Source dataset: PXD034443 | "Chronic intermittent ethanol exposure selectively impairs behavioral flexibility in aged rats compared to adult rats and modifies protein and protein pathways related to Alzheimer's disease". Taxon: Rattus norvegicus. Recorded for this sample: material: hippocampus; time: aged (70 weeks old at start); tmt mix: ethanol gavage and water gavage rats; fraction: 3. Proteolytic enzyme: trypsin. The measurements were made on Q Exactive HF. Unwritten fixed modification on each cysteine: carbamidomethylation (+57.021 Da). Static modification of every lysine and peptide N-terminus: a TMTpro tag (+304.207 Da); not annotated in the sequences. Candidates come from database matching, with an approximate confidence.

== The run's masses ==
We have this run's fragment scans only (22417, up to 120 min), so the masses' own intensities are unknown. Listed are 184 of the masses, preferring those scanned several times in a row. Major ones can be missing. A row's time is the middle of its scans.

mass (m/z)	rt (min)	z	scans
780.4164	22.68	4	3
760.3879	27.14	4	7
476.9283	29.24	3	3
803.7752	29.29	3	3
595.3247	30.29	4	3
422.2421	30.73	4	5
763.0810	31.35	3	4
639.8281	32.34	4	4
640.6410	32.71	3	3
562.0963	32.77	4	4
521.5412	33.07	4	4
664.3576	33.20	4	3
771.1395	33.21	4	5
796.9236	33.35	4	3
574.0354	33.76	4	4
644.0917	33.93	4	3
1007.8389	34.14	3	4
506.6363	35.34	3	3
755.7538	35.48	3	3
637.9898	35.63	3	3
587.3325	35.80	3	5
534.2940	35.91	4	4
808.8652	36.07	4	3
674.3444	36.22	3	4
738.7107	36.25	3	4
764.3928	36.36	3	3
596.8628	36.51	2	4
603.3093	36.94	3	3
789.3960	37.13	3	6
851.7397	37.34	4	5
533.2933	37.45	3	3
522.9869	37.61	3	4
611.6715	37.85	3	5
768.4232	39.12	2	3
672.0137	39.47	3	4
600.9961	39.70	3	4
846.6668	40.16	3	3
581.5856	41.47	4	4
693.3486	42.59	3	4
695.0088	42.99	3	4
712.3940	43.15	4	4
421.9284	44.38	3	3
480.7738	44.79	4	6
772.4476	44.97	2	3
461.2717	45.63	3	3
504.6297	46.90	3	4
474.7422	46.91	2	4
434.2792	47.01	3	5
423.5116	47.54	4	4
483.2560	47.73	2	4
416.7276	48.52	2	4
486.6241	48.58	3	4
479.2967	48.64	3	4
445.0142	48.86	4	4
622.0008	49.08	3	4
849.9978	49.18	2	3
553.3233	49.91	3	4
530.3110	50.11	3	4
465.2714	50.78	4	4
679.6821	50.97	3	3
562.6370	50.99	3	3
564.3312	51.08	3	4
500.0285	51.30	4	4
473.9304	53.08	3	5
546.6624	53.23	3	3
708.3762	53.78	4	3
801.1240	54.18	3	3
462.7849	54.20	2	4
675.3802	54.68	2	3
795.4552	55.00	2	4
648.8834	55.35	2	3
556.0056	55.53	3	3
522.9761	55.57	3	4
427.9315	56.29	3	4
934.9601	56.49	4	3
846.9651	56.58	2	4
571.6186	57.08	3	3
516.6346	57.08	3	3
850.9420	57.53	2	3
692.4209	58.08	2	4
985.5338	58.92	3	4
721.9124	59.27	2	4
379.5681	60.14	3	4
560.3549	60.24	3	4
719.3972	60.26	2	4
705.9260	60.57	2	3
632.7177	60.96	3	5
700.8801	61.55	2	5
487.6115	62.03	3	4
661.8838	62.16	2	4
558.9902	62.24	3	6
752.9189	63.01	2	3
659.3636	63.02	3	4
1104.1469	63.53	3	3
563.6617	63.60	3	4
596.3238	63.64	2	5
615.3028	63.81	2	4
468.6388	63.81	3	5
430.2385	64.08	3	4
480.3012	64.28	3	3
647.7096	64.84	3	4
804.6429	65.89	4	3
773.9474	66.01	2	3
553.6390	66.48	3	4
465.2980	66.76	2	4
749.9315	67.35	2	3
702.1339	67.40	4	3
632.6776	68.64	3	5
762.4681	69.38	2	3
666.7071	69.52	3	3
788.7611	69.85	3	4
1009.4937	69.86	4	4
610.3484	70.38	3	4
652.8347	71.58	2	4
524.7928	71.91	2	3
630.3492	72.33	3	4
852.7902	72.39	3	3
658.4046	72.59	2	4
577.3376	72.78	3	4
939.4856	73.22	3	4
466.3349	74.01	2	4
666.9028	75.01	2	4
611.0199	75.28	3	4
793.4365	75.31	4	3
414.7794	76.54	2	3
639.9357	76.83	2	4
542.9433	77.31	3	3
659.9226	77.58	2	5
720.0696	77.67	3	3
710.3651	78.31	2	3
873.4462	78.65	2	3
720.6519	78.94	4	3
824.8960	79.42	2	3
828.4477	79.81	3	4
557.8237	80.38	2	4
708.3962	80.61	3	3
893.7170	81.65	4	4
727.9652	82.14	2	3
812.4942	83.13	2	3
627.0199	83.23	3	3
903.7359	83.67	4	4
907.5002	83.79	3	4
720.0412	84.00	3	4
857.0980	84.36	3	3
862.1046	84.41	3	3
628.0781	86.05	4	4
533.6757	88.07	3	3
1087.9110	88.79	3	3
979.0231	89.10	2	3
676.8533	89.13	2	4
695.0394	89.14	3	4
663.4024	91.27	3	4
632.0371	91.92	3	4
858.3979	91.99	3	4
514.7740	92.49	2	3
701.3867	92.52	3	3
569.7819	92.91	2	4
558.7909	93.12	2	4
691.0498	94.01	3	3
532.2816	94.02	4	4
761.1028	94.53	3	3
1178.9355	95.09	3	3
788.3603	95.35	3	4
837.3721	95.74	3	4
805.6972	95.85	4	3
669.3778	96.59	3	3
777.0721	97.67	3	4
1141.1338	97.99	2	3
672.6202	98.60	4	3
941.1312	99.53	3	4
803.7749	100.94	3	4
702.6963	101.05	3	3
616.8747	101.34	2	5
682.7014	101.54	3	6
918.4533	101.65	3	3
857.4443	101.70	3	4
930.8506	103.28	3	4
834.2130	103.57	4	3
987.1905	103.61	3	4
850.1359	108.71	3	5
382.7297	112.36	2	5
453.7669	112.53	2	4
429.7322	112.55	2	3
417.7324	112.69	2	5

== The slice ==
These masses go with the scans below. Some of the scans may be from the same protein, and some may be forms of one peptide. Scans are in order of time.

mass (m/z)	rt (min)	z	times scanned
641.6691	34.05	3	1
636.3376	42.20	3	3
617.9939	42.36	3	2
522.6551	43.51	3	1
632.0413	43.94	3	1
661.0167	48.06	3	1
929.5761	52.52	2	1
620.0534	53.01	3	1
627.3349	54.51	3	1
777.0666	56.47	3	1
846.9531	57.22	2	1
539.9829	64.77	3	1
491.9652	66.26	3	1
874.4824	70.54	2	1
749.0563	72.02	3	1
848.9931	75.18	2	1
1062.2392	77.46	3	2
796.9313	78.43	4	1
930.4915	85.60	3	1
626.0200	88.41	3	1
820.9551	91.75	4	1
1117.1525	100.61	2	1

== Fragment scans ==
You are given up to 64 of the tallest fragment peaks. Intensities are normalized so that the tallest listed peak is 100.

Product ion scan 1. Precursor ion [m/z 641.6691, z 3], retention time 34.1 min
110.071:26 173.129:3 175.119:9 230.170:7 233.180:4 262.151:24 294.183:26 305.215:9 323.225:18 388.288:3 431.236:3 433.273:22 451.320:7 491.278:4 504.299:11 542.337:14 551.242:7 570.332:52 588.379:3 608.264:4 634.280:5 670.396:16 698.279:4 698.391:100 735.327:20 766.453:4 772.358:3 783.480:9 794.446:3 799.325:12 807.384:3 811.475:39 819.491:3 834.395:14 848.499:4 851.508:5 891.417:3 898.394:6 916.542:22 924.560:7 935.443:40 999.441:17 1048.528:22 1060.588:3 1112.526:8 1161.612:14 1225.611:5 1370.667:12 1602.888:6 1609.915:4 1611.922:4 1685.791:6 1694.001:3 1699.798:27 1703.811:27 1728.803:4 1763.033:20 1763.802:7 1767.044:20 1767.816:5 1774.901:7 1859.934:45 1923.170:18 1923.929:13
Leading candidate: QHQLITVTM[+15.9949]SSDSR 99%
Peak assignments:
- 698.391: b(3)
- 570.332: b(2)
- 935.443: y(9)-64
- 811.475: b(4)
- 110.071: H immonium
- 262.151: y(2)
- 433.273: b(1)
- 1048.528: y(10)-64
- 735.327: y(7)-64
- 999.441: y(9)
- 670.396: a(3)
- 834.395: y(8)-64
- 1161.612: y(11)-64
- 542.337: a(2)
- 799.325: y(7)
- 504.299: b(6)-18^2
- 783.480: a(4)
- 305.215: whole tag
- 175.119: y(1)
- 1112.526: y(10)
- 924.560: b(5)
- 551.242: y(5)
- 898.394: y(8)
- 634.280: y(6)-64
- 1225.611: y(11)
- 698.279: y(6)
- 794.446: b(4)-17

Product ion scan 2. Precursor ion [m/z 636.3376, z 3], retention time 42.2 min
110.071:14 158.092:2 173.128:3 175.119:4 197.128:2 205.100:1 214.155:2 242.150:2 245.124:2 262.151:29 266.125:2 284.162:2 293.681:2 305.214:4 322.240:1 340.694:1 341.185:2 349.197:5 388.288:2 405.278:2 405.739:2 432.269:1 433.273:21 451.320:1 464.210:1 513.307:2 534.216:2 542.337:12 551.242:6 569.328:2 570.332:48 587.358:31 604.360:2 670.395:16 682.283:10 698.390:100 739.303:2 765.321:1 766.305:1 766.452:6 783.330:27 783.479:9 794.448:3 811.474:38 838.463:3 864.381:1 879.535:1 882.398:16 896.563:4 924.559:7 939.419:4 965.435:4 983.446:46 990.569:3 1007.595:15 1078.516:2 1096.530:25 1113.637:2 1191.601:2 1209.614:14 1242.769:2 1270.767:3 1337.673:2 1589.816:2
Relative to scan 1, the neutral mass is about 15.99 Da lighter. Recurring here: scan 1's b(1), b(2), b(3), b(4), b(5), y(1), y(2) and y(5). Shifted by that mass: that scan's y(6) to 682.283, y(7) to 783.330, y(8) to 882.398, y(9) to 983.446, y(10) to 1096.530.
Leading candidate: QHQLITVTMSSDSR 99%
Peak assignments:
- 698.390: b(3)
- 570.332: b(2)
- 983.446: y(9)
- 811.474: b(4)
- 262.151: y(2)
- 783.330: y(7)
- 1096.530: y(10)
- 433.273: b(1)
- 670.395: a(3)
- 882.398: y(8)
- 1007.595: b(6)-18
- 1209.614: y(11)
- 110.071: H immonium
- 542.337: a(2)
- 682.283: y(6)
- 783.479: a(4)
- 924.559: b(5)
- 551.242: y(5)
- 896.563: a(5)
- 175.119: y(1)
- 965.435: y(9)-18
- 305.214: whole tag
- 794.448: b(4)-17
- 1078.516: y(10)-18
- 214.155: internal-QL-28
- 266.125: internal-HQ
- 513.307: b(6)^2
- 1337.673: y(12)
- 158.092: y(1)-17
- 245.124: y(2)-17
- 341.185: b(3)-17^2
- 405.278: a(1)
- 1191.601: y(11)-18
- 242.150: internal-QL
- 534.216: y(5)-17
- 604.360: b(8)-18^2
- 864.381: y(8)-18
- 765.321: y(7)-18
- 340.694: b(3)-18^2
- 464.210: y(4)
- 766.305: y(7)-17

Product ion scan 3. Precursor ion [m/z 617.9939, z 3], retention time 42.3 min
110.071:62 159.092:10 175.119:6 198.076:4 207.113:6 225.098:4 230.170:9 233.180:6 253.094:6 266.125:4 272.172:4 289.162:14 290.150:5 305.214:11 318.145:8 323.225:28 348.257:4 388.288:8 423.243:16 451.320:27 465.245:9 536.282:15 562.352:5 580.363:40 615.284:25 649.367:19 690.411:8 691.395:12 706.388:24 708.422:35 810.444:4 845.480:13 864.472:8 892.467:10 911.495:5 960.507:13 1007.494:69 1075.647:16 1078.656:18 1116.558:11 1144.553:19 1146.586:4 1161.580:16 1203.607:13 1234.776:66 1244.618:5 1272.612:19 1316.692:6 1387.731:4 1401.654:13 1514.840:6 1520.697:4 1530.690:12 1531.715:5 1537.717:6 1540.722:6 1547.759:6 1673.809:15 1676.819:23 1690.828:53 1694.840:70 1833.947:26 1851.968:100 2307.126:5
Leading candidate: CALGWDHQEK 99%
Peak assignments:
- 1851.968: prec
- 1007.494: b(6)
- 110.071: H immonium
- 580.363: y(2)
- 708.422: y(3)
- 451.320: y(1)
- 706.388: b(4)
- 649.367: b(3)
- 1144.553: b(7)
- 1272.612: b(8)
- 423.243: y(4)^2
- 536.282: b(2)
- 845.480: y(4)
- 960.507: y(5)
- 1401.654: b(9)
- 1203.607: y(7)
- 691.395: y(3)-17
- 1116.558: a(7)
- 305.214: whole tag
- 892.467: b(5)
- 159.092: W immonium
- 465.245: b(1)
- 864.472: a(5)
- 690.411: y(3)-18
- 253.094: internal-DH
- 1316.692: y(8)
- 562.352: y(2)-18
- 1244.618: a(8)
- 1146.586: y(6)
- 266.125: internal-HQ
- 1387.731: y(9)
- 225.098: internal-DH-28

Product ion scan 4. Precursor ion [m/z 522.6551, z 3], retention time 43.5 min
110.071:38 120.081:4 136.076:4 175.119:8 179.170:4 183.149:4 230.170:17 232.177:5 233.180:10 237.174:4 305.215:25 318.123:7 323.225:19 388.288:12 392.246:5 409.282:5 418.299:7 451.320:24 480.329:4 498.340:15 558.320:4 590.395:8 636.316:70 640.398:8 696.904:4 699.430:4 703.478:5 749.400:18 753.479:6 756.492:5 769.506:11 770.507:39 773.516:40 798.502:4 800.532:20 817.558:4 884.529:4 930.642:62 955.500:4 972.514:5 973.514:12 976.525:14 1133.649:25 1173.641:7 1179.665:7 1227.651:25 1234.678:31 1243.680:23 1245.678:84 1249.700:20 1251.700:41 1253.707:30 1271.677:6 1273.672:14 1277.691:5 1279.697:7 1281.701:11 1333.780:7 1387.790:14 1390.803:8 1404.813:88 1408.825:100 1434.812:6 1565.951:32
Leading candidate: SEDLPLRK 99%
Peak assignments:
- 636.316: b(3)
- 930.642: y(5)
- 1565.951: prec
- 305.215: whole tag
- 451.320: y(1)
- 800.532: y(4)-17
- 749.400: b(4)
- 590.395: y(2)-17
- 409.282: y(4)^2
- 703.478: y(3)-17
- 392.246: b(1)
- 817.558: y(4)
- 558.320: b(7)^2

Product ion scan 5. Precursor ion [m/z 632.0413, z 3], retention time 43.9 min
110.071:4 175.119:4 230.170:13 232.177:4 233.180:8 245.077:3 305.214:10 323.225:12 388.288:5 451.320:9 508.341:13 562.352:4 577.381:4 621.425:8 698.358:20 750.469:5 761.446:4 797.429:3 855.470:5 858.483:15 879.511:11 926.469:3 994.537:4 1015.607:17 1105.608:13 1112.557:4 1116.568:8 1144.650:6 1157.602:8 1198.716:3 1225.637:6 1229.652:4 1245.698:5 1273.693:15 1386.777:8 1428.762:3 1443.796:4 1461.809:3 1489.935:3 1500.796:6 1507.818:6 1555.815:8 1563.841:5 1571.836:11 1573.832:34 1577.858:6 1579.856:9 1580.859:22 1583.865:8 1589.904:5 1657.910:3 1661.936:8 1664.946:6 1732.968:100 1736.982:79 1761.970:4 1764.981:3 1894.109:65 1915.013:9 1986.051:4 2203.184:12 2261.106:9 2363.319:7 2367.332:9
Leading candidate: KYDEELGK 90%
Peak assignments:
- 1894.109: prec
- 1015.607: b(3)
- 1273.693: b(5)
- 508.341: y(2)
- 879.511: y(5)
- 305.214: whole tag
- 451.320: y(1)
- 1157.602: y(7)
- 1386.777: b(6)
- 621.425: y(3)
- 1144.650: b(4)
- 750.469: y(4)
- 1245.698: a(5)
- 994.537: y(6)
- 1443.796: b(7)

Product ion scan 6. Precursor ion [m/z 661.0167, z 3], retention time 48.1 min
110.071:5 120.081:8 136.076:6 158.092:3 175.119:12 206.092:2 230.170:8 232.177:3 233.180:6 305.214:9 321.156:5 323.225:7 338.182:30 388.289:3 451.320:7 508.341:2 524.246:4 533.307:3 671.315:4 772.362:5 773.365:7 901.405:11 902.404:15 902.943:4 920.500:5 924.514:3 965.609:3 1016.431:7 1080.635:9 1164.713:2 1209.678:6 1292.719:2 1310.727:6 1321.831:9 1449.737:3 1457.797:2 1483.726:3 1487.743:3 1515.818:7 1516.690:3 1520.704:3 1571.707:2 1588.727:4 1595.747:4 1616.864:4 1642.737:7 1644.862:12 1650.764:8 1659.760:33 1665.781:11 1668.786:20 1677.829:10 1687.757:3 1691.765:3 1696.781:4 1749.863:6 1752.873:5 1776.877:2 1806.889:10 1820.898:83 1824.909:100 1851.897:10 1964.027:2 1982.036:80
Leading candidate: PMKDETFGEYR 99%
Peak assignments:
- 338.182: y(2)
- 175.119: y(1)
- 901.405: y(7)
- 305.214: whole tag
- 1080.635: b(4)
- 120.081: F immonium
- 1016.431: y(8)
- 1310.727: b(6)
- 136.076: Y immonium
- 1209.678: b(5)
- 772.362: y(6)
- 321.156: y(2)-17
- 671.315: y(5)
- 524.246: y(4)
- 158.092: y(1)-17
- 965.609: b(3)
- 533.307: b(2)
- 1292.719: b(6)-18
- 1457.797: b(7)

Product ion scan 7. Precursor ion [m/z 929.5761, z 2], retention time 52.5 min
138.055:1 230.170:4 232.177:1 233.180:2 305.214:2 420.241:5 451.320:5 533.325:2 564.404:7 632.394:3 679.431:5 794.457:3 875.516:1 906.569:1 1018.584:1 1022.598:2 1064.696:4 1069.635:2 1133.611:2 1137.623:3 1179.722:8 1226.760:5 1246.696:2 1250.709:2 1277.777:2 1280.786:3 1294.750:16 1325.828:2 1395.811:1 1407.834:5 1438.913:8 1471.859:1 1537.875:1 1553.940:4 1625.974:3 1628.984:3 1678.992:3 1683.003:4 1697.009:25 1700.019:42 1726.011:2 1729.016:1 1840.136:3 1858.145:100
Leading candidate: DLVKDDIK 99%
Peak assignments:
- 1858.145: prec
- 1294.750: b(6)
- 1179.722: b(5)
- 1438.913: y(7)
- 564.404: y(2)
- 679.431: y(3)
- 451.320: y(1)
- 1407.834: b(7)
- 1226.760: y(5)
- 420.241: b(1)
- 1064.696: b(4)
- 632.394: b(3)
- 794.457: y(4)
- 305.214: whole tag
- 533.325: b(2)
- 1325.828: y(6)

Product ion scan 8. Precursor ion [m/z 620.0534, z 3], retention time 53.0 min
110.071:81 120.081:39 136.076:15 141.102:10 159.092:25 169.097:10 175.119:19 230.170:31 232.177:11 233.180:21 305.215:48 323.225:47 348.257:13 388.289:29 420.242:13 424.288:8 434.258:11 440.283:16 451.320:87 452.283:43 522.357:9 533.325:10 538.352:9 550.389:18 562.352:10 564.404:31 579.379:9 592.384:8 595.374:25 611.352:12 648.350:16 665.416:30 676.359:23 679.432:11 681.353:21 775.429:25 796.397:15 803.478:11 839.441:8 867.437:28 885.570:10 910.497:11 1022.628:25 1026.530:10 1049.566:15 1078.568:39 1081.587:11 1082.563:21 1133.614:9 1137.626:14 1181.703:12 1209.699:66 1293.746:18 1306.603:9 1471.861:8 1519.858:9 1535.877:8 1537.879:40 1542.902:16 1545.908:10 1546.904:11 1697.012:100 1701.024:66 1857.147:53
The same neutral mass as scan 7, in a different charge state and at about the same time. Shared peaks include that scan's b(1), b(2), y(1), y(2) and y(3).
Leading candidate: DLVKDDIK 90%
Peak assignments:
- 451.320: y(1)
- 305.215: whole tag
- 564.404: y(2)
- 420.242: b(1)
- 679.432: y(3)
- 533.325: b(2)

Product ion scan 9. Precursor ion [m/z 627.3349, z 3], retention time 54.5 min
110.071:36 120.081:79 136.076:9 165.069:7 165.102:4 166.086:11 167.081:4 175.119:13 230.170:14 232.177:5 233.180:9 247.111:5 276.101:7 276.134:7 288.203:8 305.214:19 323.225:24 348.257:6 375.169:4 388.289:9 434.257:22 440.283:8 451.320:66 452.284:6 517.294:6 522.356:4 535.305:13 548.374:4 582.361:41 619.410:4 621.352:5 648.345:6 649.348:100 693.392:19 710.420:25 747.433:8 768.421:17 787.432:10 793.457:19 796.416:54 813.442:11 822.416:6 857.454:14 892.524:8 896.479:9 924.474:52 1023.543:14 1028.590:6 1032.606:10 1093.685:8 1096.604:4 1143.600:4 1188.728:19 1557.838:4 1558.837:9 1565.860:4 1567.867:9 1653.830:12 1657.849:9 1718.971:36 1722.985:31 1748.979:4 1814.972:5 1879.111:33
Leading candidate: ETNFQVM[+15.9949]QMK 99%
Peak assignments:
- 649.348: b(3)
- 120.081: F immonium
- 451.320: y(1)
- 796.416: b(4)
- 924.474: b(5)
- 582.361: y(2)
- 710.420: y(3)
- 434.257: b(1)
- 793.457: y(4)-64
- 305.214: whole tag
- 693.392: y(3)-17
- 768.421: a(4)
- 857.454: y(4)
- 1023.543: b(6)
- 535.305: b(2)
- 896.479: a(5)
- 892.524: y(5)-64
- 276.134: internal-FQ
- 276.101: internal-M[+15.9949]Q
- 517.294: b(2)-18
- 621.352: a(3)
- 247.111: internal-VM[+15.9949]
- 375.169: internal-QVM[+15.9949]

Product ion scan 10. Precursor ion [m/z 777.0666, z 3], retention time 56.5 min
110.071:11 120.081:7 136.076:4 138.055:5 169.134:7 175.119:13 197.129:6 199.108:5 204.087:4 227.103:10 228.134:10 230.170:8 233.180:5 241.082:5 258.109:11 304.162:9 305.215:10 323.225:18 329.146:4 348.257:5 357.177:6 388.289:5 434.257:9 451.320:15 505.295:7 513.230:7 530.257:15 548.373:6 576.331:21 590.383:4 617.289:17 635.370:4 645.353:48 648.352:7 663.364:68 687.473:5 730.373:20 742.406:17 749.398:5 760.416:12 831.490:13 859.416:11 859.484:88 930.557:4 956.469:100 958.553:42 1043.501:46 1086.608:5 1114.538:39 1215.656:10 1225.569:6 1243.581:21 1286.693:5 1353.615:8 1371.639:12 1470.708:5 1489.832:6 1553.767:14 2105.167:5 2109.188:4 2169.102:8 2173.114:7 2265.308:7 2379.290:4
Leading candidate: EAASPVVQEASPELSPEER 99%
Peak assignments:
- 956.469: y(8)
- 859.484: b(6)
- 663.364: b(4)
- 645.353: b(4)-18
- 1043.501: y(9)
- 958.553: b(7)
- 1114.538: y(10)
- 1243.581: y(11)
- 576.331: b(3)
- 730.373: y(6)
- 742.406: b(5)-18
- 617.289: y(5)
- 530.257: y(4)
- 831.490: a(6)
- 175.119: y(1)
- 1371.639: y(12)
- 760.416: b(5)
- 859.416: y(7)
- 258.109: internal-QE
- 227.103: internal-PE
- 228.134: internal-VQ
- 1215.656: b(9)
- 305.215: whole tag
- 434.257: b(1)
- 304.162: y(2)
- 505.295: b(2)
- 169.134: internal-PV-28
- 513.230: y(4)-17
- 197.129: internal-PV
- 1225.569: y(11)-18
- 357.177: y(6)-17^2
- 199.108: internal-PE-28
- 1470.708: y(13)
- 1286.693: b(10)
- 1086.608: b(8)
- 329.146: internal-QEA
- 635.370: a(4)
- 930.557: a(7)

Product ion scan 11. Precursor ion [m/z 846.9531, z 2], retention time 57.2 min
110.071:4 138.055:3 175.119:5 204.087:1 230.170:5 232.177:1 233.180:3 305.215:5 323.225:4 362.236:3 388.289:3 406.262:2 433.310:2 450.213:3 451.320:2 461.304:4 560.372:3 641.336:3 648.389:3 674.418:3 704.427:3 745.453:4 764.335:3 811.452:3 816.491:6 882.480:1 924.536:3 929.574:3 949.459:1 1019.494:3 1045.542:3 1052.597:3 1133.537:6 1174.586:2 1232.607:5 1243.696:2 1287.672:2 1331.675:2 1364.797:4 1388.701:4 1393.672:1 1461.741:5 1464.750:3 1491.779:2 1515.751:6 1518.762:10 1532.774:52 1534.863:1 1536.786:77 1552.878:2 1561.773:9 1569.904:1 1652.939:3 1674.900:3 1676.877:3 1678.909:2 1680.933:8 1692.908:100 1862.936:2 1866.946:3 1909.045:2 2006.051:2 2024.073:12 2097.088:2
Leading candidate: GVVNAALGQEMGSR 99%
Peak assignments:
- 1692.908: prec
- 816.491: b(6)
- 1133.537: y(11)
- 1232.607: y(12)
- 305.215: whole tag
- 175.119: y(1)
- 461.304: b(2)
- 745.453: b(5)
- 362.236: b(1)
- 450.213: y(4)
- 1019.494: y(10)
- 674.418: b(4)
- 560.372: b(3)
- 764.335: y(7)
- 929.574: b(7)
- 433.310: a(2)
- 1331.675: y(13)
- 1243.696: b(10)
Likely also present: TIEYLQPNPASR/2 at m/z 846.97, with y(6) 641.336, b(3) 648.389, b(4) 811.452, y(8) 882.480, b(5) 924.536, y(9) 1045.542, b(6) 1052.597, y(10) 1174.586, y(11) 1287.672

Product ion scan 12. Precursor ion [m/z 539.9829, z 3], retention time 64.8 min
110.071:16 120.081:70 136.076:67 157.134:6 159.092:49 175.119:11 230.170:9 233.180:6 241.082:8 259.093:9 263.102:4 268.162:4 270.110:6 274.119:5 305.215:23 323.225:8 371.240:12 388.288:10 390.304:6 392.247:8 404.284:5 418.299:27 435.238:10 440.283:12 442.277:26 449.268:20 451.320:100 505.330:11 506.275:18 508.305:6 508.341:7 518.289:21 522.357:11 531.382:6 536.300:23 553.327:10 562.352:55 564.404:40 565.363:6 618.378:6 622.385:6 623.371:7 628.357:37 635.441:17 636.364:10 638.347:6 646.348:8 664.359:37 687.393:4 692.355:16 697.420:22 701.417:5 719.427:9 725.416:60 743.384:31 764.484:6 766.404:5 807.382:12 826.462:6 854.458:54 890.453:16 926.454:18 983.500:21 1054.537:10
Leading candidate: LSGYEEALK 99%
Peak assignments:
- 451.320: y(1)
- 136.076: Y immonium
- 725.416: b(4)
- 562.352: b(3)
- 854.458: b(5)
- 564.404: y(2)
- 418.299: b(1)
- 305.215: whole tag
- 697.420: a(4)
- 983.500: b(6)
- 635.441: y(3)
- 505.330: b(2)
- 1054.537: b(7)
- 259.093: internal-EE
- 241.082: internal-EE-18
- 764.484: y(4)
- 826.462: a(5)
- 390.304: a(1)

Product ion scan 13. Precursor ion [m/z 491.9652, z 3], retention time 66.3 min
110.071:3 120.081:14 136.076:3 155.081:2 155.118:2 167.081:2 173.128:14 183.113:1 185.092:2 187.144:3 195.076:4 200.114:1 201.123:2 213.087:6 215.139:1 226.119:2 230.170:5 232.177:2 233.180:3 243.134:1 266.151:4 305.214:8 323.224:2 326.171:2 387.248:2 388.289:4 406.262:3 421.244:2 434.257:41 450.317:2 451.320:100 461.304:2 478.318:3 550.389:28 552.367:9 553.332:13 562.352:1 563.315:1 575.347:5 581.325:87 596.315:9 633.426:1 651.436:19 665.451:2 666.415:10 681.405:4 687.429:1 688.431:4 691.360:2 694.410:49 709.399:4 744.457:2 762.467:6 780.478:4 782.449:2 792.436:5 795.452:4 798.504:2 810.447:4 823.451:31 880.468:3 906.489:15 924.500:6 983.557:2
Leading candidate: EFLETVK 99%
Peak assignments:
- 451.320: y(1)
- 581.325: b(2)
- 694.410: b(3)
- 434.257: b(1)
- 823.451: b(4)
- 550.389: y(2)
- 651.436: y(3)
- 906.489: b(5)-18
- 120.081: F immonium
- 173.128: internal-TV-28
- 553.332: a(2)
- 666.415: a(3)
- 305.214: whole tag
- 924.500: b(5)
- 762.467: y(4)-18
- 780.478: y(4)
- 795.452: a(4)
- 406.262: a(1)
- 201.123: internal-TV
- 243.134: internal-LE
- 633.426: y(3)-18
- 215.139: internal-LE-28
- 183.113: internal-TV-18
- 563.315: b(2)-18

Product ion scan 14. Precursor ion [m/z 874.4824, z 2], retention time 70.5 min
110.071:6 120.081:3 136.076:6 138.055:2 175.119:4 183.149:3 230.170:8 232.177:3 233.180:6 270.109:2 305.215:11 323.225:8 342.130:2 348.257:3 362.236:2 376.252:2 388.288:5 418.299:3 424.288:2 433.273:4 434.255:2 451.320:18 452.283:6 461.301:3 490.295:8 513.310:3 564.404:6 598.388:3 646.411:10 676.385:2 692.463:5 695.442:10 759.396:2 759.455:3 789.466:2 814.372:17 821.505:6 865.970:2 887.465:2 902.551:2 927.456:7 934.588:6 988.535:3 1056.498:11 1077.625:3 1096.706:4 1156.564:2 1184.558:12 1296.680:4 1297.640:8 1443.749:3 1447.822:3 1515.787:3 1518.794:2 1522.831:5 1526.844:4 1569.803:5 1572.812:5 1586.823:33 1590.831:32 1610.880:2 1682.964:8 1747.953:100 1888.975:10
Leading candidate: FSCDIEQLK 99%
Peak assignments:
- 1747.953: prec
- 451.320: y(1)
- 814.372: b(4)
- 1184.558: b(7)
- 305.215: whole tag
- 1056.498: b(6)
- 1297.640: b(8)
- 927.456: b(5)
- 452.283: b(1)
- 564.404: y(2)
- 934.588: y(5)
- 821.505: y(4)
- 692.463: y(3)
- 1296.680: y(8)
- 120.081: F immonium
- 865.970: prec-17^2
- 424.288: a(1)
- 1156.564: a(7)

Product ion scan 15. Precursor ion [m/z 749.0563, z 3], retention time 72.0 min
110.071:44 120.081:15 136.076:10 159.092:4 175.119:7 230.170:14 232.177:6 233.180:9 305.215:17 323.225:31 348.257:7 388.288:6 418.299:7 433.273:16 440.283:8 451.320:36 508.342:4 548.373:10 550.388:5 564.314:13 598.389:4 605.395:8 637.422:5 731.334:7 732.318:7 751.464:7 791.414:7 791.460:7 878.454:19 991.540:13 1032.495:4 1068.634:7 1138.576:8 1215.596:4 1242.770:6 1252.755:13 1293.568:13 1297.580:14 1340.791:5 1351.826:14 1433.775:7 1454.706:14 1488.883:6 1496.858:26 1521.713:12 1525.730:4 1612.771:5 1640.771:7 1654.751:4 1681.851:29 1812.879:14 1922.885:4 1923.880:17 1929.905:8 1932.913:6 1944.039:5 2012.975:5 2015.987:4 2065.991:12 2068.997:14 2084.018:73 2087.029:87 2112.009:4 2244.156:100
Leading candidate: QMPGVNVTWDGEGPK and a sodium ion in place of a proton (+21.982 Da), position not fixed by the fragments 90%
Peak assignments:
- 451.320: y(1)
- 1681.851: y(13)
- 305.215: whole tag
- 433.273: b(1)
- 1454.706: b(10)
- 1812.879: y(14)
- 564.314: b(2)
- 548.373: y(2)
- 605.395: y(3)
- 791.460: y(5)
- 1640.771: b(12)
- 1612.771: a(12)
- 159.092: W immonium
- 1215.596: y(8)

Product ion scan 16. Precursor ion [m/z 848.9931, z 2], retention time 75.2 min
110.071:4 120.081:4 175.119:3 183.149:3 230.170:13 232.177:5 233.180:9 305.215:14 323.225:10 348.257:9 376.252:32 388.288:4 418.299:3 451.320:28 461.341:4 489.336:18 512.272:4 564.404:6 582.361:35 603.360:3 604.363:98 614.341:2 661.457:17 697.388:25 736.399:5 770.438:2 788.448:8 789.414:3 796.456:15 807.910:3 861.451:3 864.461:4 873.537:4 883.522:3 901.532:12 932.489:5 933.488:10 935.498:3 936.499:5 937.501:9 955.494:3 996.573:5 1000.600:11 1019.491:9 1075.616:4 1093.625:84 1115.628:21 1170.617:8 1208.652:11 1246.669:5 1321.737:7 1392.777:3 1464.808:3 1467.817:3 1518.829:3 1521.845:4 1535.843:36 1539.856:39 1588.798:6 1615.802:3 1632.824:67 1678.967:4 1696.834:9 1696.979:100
Leading candidate: AIDPSLVDMK 99%
Peak assignments:
- 1696.979: prec
- 604.363: b(3)
- 1093.625: y(7)
- 582.361: y(2)
- 376.252: b(1)
- 451.320: y(1)
- 697.388: y(3)
- 1115.628: b(8)
- 489.336: b(2)
- 796.456: y(4)
- 305.215: whole tag
- 901.532: b(6)
- 1208.652: y(8)
- 1000.600: b(7)
- 348.257: a(1)
- 788.448: b(5)
- 1321.737: y(9)
- 1246.669: b(9)
- 996.573: y(6)
- 873.537: a(6)
- 1075.616: y(7)-18
- 512.272: internal-PSLVD
- 461.341: a(2)
- 883.522: b(6)-18
- 770.438: b(5)-18

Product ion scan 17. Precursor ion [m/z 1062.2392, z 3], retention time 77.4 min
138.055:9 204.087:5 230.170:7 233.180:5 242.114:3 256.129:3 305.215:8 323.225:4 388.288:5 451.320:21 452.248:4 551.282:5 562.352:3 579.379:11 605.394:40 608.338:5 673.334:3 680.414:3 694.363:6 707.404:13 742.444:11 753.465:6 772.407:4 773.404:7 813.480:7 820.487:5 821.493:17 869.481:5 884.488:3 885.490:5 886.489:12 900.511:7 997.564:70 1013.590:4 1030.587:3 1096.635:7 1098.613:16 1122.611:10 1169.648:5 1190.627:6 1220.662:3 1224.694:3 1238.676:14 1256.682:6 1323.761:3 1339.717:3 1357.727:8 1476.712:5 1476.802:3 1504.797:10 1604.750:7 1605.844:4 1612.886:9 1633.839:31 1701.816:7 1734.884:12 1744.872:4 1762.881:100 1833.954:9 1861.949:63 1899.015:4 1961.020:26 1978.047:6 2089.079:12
Leading candidate: MDKN[+0.9840]ASTFEEVVQVPSAYQK 99%
Peak assignments:
- 1762.881: b(10)
- 997.564: y(6)
- 1861.949: b(11)
- 1633.839: b(9)
- 1961.020: b(12)
- 451.320: y(1)
- 1098.613: b(4)
- 1238.676: b(6)-18
- 2089.079: b(13)
- 1734.884: a(10)
- 579.379: y(2)
- 742.444: y(3)
- 1504.797: b(8)
- 1833.954: a(11)
- 305.215: whole tag
- 1357.727: b(7)
- 900.511: y(5)
- 1096.635: y(7)
- 813.480: y(4)
- 1256.682: b(6)
- 1169.648: b(5)
- 551.282: b(2)
- 1744.872: b(10)-18
- 1605.844: a(9)
- 1476.802: a(8)
- 1224.694: y(8)
- 562.352: y(2)-17
- 1339.717: b(7)-18
- 256.129: internal-PSA
- 1323.761: y(9)

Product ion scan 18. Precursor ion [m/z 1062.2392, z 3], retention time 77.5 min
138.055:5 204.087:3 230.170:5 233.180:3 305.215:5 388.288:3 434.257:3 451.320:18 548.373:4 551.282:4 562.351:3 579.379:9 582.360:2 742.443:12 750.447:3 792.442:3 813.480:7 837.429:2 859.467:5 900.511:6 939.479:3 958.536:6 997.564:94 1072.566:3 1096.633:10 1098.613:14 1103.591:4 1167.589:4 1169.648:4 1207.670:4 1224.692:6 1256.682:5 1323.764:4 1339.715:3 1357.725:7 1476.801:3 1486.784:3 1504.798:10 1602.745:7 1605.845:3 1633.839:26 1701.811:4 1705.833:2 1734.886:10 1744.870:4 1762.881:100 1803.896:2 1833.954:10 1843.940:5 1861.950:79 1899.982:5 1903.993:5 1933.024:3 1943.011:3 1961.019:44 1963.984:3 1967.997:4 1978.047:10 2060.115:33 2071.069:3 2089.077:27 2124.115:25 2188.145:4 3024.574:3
The same precursor as scan 17 and at about the same time. The peaks in common include scan 17's y(2), y(3), y(4), y(5), y(6), y(7), y(8) and y(9).
Leading candidate: MDKN[+0.9840]ASTFEEVVQVPSAYQK 99%
Peak assignments:
- 1762.881: b(10)
- 997.564: y(6)
- 1861.950: b(11)
- 1961.019: b(12)
- 2089.077: b(13)
- 1633.839: b(9)
- 451.320: y(1)
- 1098.613: b(4)
- 742.443: y(3)
- 1096.633: y(7)
- 1504.798: b(8)
- 1734.886: a(10)
- 1833.954: a(11)
- 579.379: y(2)
- 1357.725: b(7)
- 813.480: y(4)
- 900.511: y(5)
- 1224.692: y(8)
- 1256.682: b(6)
- 1843.940: b(11)-18
- 305.215: whole tag
- 1323.764: y(9)
- 2188.145: b(14)
- 1744.870: b(10)-18
- 1169.648: b(5)
- 551.282: b(2)
- 1207.670: y(8)-17
- 1943.011: b(12)-18
- 1933.024: a(12)
- 1476.801: a(8)
- 1605.845: a(9)
- 2071.069: b(13)-18
- 1339.715: b(7)-18
- 1486.784: b(8)-18
- 562.351: y(2)-17

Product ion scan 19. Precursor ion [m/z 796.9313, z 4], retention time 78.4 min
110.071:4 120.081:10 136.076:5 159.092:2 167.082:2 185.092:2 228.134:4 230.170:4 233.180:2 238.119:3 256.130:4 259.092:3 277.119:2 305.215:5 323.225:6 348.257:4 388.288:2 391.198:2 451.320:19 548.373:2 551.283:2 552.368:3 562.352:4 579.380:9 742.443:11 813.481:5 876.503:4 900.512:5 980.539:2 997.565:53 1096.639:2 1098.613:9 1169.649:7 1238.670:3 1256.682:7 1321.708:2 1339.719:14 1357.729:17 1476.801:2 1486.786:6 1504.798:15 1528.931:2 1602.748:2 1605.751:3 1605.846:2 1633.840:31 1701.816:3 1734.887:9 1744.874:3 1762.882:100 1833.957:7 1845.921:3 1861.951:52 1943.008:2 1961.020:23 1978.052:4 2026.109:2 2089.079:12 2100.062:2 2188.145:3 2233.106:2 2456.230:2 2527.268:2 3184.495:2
Same neutral mass as scan 17, at another charge. The peaks in common include that scan's b(13), y(1), y(2), y(3), y(4), y(5), y(6) and y(7).
Leading candidate: MDKN[+0.9840]ASTFEEVVQVPSAYQK 99%
Peak assignments:
- 1762.882: b(10)
- 997.565: y(6)
- 1861.951: b(11)
- 1633.840: b(9)
- 1961.020: b(12)
- 451.320: y(1)
- 1357.729: b(7)
- 1504.798: b(8)
- 1339.719: b(7)-18
- 2089.079: b(13)
- 742.443: y(3)
- 120.081: F immonium
- 579.380: y(2)
- 1098.613: b(4)
- 1734.887: a(10)
- 1256.682: b(6)
- 1169.649: b(5)
- 1833.957: a(11)
- 1486.786: b(8)-18
- 900.512: y(5)
- 813.481: y(4)
- 305.215: whole tag
- 136.076: Y immonium
- 562.352: y(2)-17
- 256.130: internal-PSA
- 228.134: internal-VQ
- 1238.670: b(6)-18
- 238.119: internal-PSA-18
- 2188.145: b(14)
- 259.092: internal-EE
- 1744.874: b(10)-18
- 185.092: internal-PS
- 551.283: b(2)
- 167.082: internal-PS-18
- 1096.639: y(7)
- 1605.846: a(9)
- 277.119: internal-FE
- 1476.801: a(8)
- 1943.008: b(12)-18
- 980.539: y(6)-17

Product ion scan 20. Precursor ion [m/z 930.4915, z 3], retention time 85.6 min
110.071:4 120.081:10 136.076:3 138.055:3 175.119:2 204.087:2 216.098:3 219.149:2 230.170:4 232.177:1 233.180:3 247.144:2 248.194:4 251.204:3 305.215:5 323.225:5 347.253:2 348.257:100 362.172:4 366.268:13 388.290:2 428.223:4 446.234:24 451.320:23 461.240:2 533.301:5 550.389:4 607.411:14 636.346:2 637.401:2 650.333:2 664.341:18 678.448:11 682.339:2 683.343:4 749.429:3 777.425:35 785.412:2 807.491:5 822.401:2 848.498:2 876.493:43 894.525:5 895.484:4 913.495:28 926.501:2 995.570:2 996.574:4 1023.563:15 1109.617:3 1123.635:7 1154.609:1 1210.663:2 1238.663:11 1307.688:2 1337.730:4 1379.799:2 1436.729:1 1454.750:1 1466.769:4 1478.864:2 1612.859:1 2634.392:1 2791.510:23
Leading candidate: GGNMLVFVDVENTNTSEAGVK 99%
Peak assignments:
- 876.493: b(6)
- 777.425: b(5)
- 451.320: y(1)
- 664.341: b(4)
- 1023.563: b(7)
- 607.411: y(3)
- 678.448: y(4)
- 120.081: F immonium
- 894.525: y(6)
- 305.215: whole tag
- 533.301: b(3)
- 807.491: y(5)
- 362.172: internal-FVD
- 550.389: y(2)
- 1109.617: y(8)
- 749.429: a(5)
- 995.570: y(7)
- 461.240: internal-VFVD
- 848.498: a(6)
- 1210.663: y(9)
- 636.346: a(4)
- 1307.688: y(10)-17
- 1436.729: y(11)-17

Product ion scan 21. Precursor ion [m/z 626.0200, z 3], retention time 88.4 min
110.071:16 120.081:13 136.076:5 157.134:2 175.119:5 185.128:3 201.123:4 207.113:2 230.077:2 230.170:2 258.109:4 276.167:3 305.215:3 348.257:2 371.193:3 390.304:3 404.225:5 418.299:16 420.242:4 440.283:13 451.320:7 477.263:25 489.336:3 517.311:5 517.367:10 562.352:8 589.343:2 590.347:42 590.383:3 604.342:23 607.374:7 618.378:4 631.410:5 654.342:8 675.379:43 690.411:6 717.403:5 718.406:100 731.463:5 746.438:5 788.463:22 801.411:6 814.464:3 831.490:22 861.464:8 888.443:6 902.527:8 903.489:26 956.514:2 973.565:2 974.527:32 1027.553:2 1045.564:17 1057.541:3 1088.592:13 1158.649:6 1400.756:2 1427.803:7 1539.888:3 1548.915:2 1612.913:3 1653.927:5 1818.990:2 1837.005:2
Leading candidate: DGLQLAADIASLQTR 99%
Peak assignments:
- 718.406: b(4)
- 675.379: y(6)
- 590.347: b(3)
- 974.527: y(9)
- 903.489: y(8)
- 477.263: b(2)
- 604.342: y(5)
- 831.490: b(5)
- 788.463: y(7)
- 1045.564: y(10)
- 1088.592: b(8)
- 902.527: b(6)
- 562.352: a(3)
- 1158.649: y(11)
- 690.411: a(4)
- 175.119: y(1)
- 517.311: y(4)
- 404.225: y(3)
- 420.242: b(1)
- 258.109: internal-AAD
- 201.123: internal-SL
- 185.128: internal-LA
- 305.215: whole tag
- 371.193: internal-LAAD
- 276.167: y(2)
- 814.464: b(5)-17
- 956.514: y(9)-18
- 157.134: internal-LA-28
- 973.565: b(7)
- 1027.553: y(10)-18

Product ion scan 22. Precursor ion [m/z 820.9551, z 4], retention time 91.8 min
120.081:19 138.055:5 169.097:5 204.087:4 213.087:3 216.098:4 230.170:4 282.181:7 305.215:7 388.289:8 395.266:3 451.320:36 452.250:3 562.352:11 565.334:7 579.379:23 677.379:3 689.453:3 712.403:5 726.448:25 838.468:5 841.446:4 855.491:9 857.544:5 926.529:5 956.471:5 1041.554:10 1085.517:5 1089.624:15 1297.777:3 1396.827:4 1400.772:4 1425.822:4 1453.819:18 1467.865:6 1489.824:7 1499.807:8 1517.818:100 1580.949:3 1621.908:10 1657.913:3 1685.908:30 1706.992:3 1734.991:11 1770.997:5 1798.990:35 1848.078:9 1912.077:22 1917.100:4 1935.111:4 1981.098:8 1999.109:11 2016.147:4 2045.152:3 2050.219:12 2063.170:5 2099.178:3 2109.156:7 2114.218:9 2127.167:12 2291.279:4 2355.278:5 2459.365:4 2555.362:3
Leading candidate: M[+15.9949]IFEDEKPALLSQIDAEFQK 99%
Peak assignments:
- 1517.818: b(7)
- 451.320: y(1)
- 1798.990: b(10)
- 1685.908: b(9)
- 726.448: y(3)
- 579.379: y(2)
- 1912.077: b(11)
- 120.081: F immonium
- 1453.819: b(7)-64
- 2127.167: b(13)
- 562.352: y(2)-17
- 1734.991: b(10)-64
- 1999.109: b(12)
- 1621.908: b(9)-64
- 1041.554: y(6)
- 855.491: y(4)
- 1848.078: b(11)-64
- 1981.098: b(12)-18
- 1499.807: b(7)-18
- 2109.156: b(13)-18
- 565.334: b(2)
- 282.181: internal-PAL
- 1489.824: a(7)
- 305.215: whole tag
- 1770.997: a(10)
- 712.403: b(3)
- 2355.278: b(15)
- 956.471: b(5)
- 926.529: y(5)
- 169.097: internal-PA
- 2063.170: b(13)-64
- 838.468: y(4)-17
- 1085.517: b(6)
- 216.098: internal-SQ
- 2291.279: b(15)-64
- 841.446: b(4)
- 1935.111: b(12)-64
- 452.250: b(1)
- 395.266: internal-PALL
- 2099.178: a(13)
- 677.379: internal-DEK
- 1657.913: a(9)
- 2555.362: b(17)

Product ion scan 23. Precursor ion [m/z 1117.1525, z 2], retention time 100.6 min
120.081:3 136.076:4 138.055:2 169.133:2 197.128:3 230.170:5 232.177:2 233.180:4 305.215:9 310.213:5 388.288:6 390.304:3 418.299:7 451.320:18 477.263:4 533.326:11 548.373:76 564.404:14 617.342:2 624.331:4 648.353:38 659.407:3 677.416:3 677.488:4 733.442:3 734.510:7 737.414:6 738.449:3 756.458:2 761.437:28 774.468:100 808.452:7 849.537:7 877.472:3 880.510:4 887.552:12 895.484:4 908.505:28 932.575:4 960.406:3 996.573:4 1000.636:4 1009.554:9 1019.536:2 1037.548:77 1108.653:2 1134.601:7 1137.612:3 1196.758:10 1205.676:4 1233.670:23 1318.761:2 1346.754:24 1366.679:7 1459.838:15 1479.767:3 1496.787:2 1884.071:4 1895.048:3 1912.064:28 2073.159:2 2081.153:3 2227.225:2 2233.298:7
Leading candidate: LDDIFEPVLIPEPK 99%
Peak assignments:
- 774.468: y(4)
- 1037.548: b(6)
- 548.373: y(2)
- 648.353: b(3)
- 908.505: b(5)
- 761.437: b(4)
- 1346.754: b(9)
- 1233.670: b(8)
- 451.320: y(1)
- 1459.838: b(10)
- 887.552: y(5)
- 533.326: b(2)
- 1196.758: y(8)
- 305.215: whole tag
- 1009.554: a(6)
- 418.299: b(1)
- 2233.298: prec
- 1134.601: b(7)
- 310.213: internal-PVL
- 880.510: a(5)
- 1205.676: a(8)
- 1000.636: y(6)
- 659.407: y(3)-18
- 197.128: internal-PV
- 733.442: a(4)
- 677.416: y(3)
- 390.304: a(1)
- 120.081: F immonium
- 1318.761: a(9)
- 756.458: y(4)-18
- 169.133: internal-PV-28
- 1019.536: b(6)-18

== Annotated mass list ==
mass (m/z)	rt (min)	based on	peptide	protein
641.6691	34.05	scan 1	QHQLITVTM[+15.9949]SSDSR	Pdhx
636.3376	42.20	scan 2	QHQLITVTMSSDSR	Pdhx
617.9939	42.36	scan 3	CALGWDHQEK	Cttn
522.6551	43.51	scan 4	SEDLPLRK	Esyt1
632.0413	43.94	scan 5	KYDEELGK	Spats2l
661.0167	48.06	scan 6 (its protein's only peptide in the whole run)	PMKDETFGEYR	L1cam (rests on one peptide)
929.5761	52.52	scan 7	DLVKDDIK	Pdhx
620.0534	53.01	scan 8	DLVKDDIK	Pdhx
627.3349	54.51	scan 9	ETNFQVM[+15.9949]QMK	Ckap5
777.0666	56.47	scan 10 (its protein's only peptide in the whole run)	EAASPVVQEASPELSPEER	Chlsn (rests on one peptide)
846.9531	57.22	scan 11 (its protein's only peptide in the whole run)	GVVNAALGQEMGSR	Ift56 (rests on one peptide)
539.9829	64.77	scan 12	LSGYEEALK	Ckap5
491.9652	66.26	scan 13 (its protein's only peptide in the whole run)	EFLETVK	Macroh2a2 (rests on one peptide)
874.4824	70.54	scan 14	FSCDIEQLK	Spats2l
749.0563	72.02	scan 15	QMPGVNVTWDGEGPK + a sodium ion in place of a proton (+21.982 Da) (site open)	Pdhx
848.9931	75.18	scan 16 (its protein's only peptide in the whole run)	AIDPSLVDMK	Clmn (rests on one peptide)
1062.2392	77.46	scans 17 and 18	MDKN[+0.9840]ASTFEEVVQVPSAYQK	Cttn
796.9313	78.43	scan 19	MDKN[+0.9840]ASTFEEVVQVPSAYQK	Cttn
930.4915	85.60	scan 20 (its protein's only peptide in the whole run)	GGNMLVFVDVENTNTSEAGVK	Trappc8 (rests on one peptide)
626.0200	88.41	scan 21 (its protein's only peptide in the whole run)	DGLQLAADIASLQTR	Ccdc115 (rests on one peptide)
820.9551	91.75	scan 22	M[+15.9949]IFEDEKPALLSQIDAEFQK	Ckap5
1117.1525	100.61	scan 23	LDDIFEPVLIPEPK	Ckap5

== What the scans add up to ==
- Scans 1, 2, 7, 8 and 15: 3 peptides of Dihydrolipoamide acetyltransferase component of pyruvate dehydrogenase complex (Pdhx, A0ABK0LDD1). These scans cover residues 352-359, 376-390 and 497-510 of its 535 residues.
- Scans 3, 17, 18 and 19: 2 peptides of Src substrate cortactin (Cttn, Q66HL2). These scans cover residues 246-255 and 280-299 of its 509 residues.
- Scans 5 and 14: 2 peptides of SPATS2-like protein (Spats2l, Q5U2T3). These scans cover residues 326-333 and 337-345 of its 558 residues.
- Scans 9, 12, 22 and 23: 4 peptides of Cytoskeleton-associated protein 5 (Ckap5, A0A8I6ALB1). These scans cover residues 25-33, 652-661, 792-811 and 1518-1531 of its 2040 residues.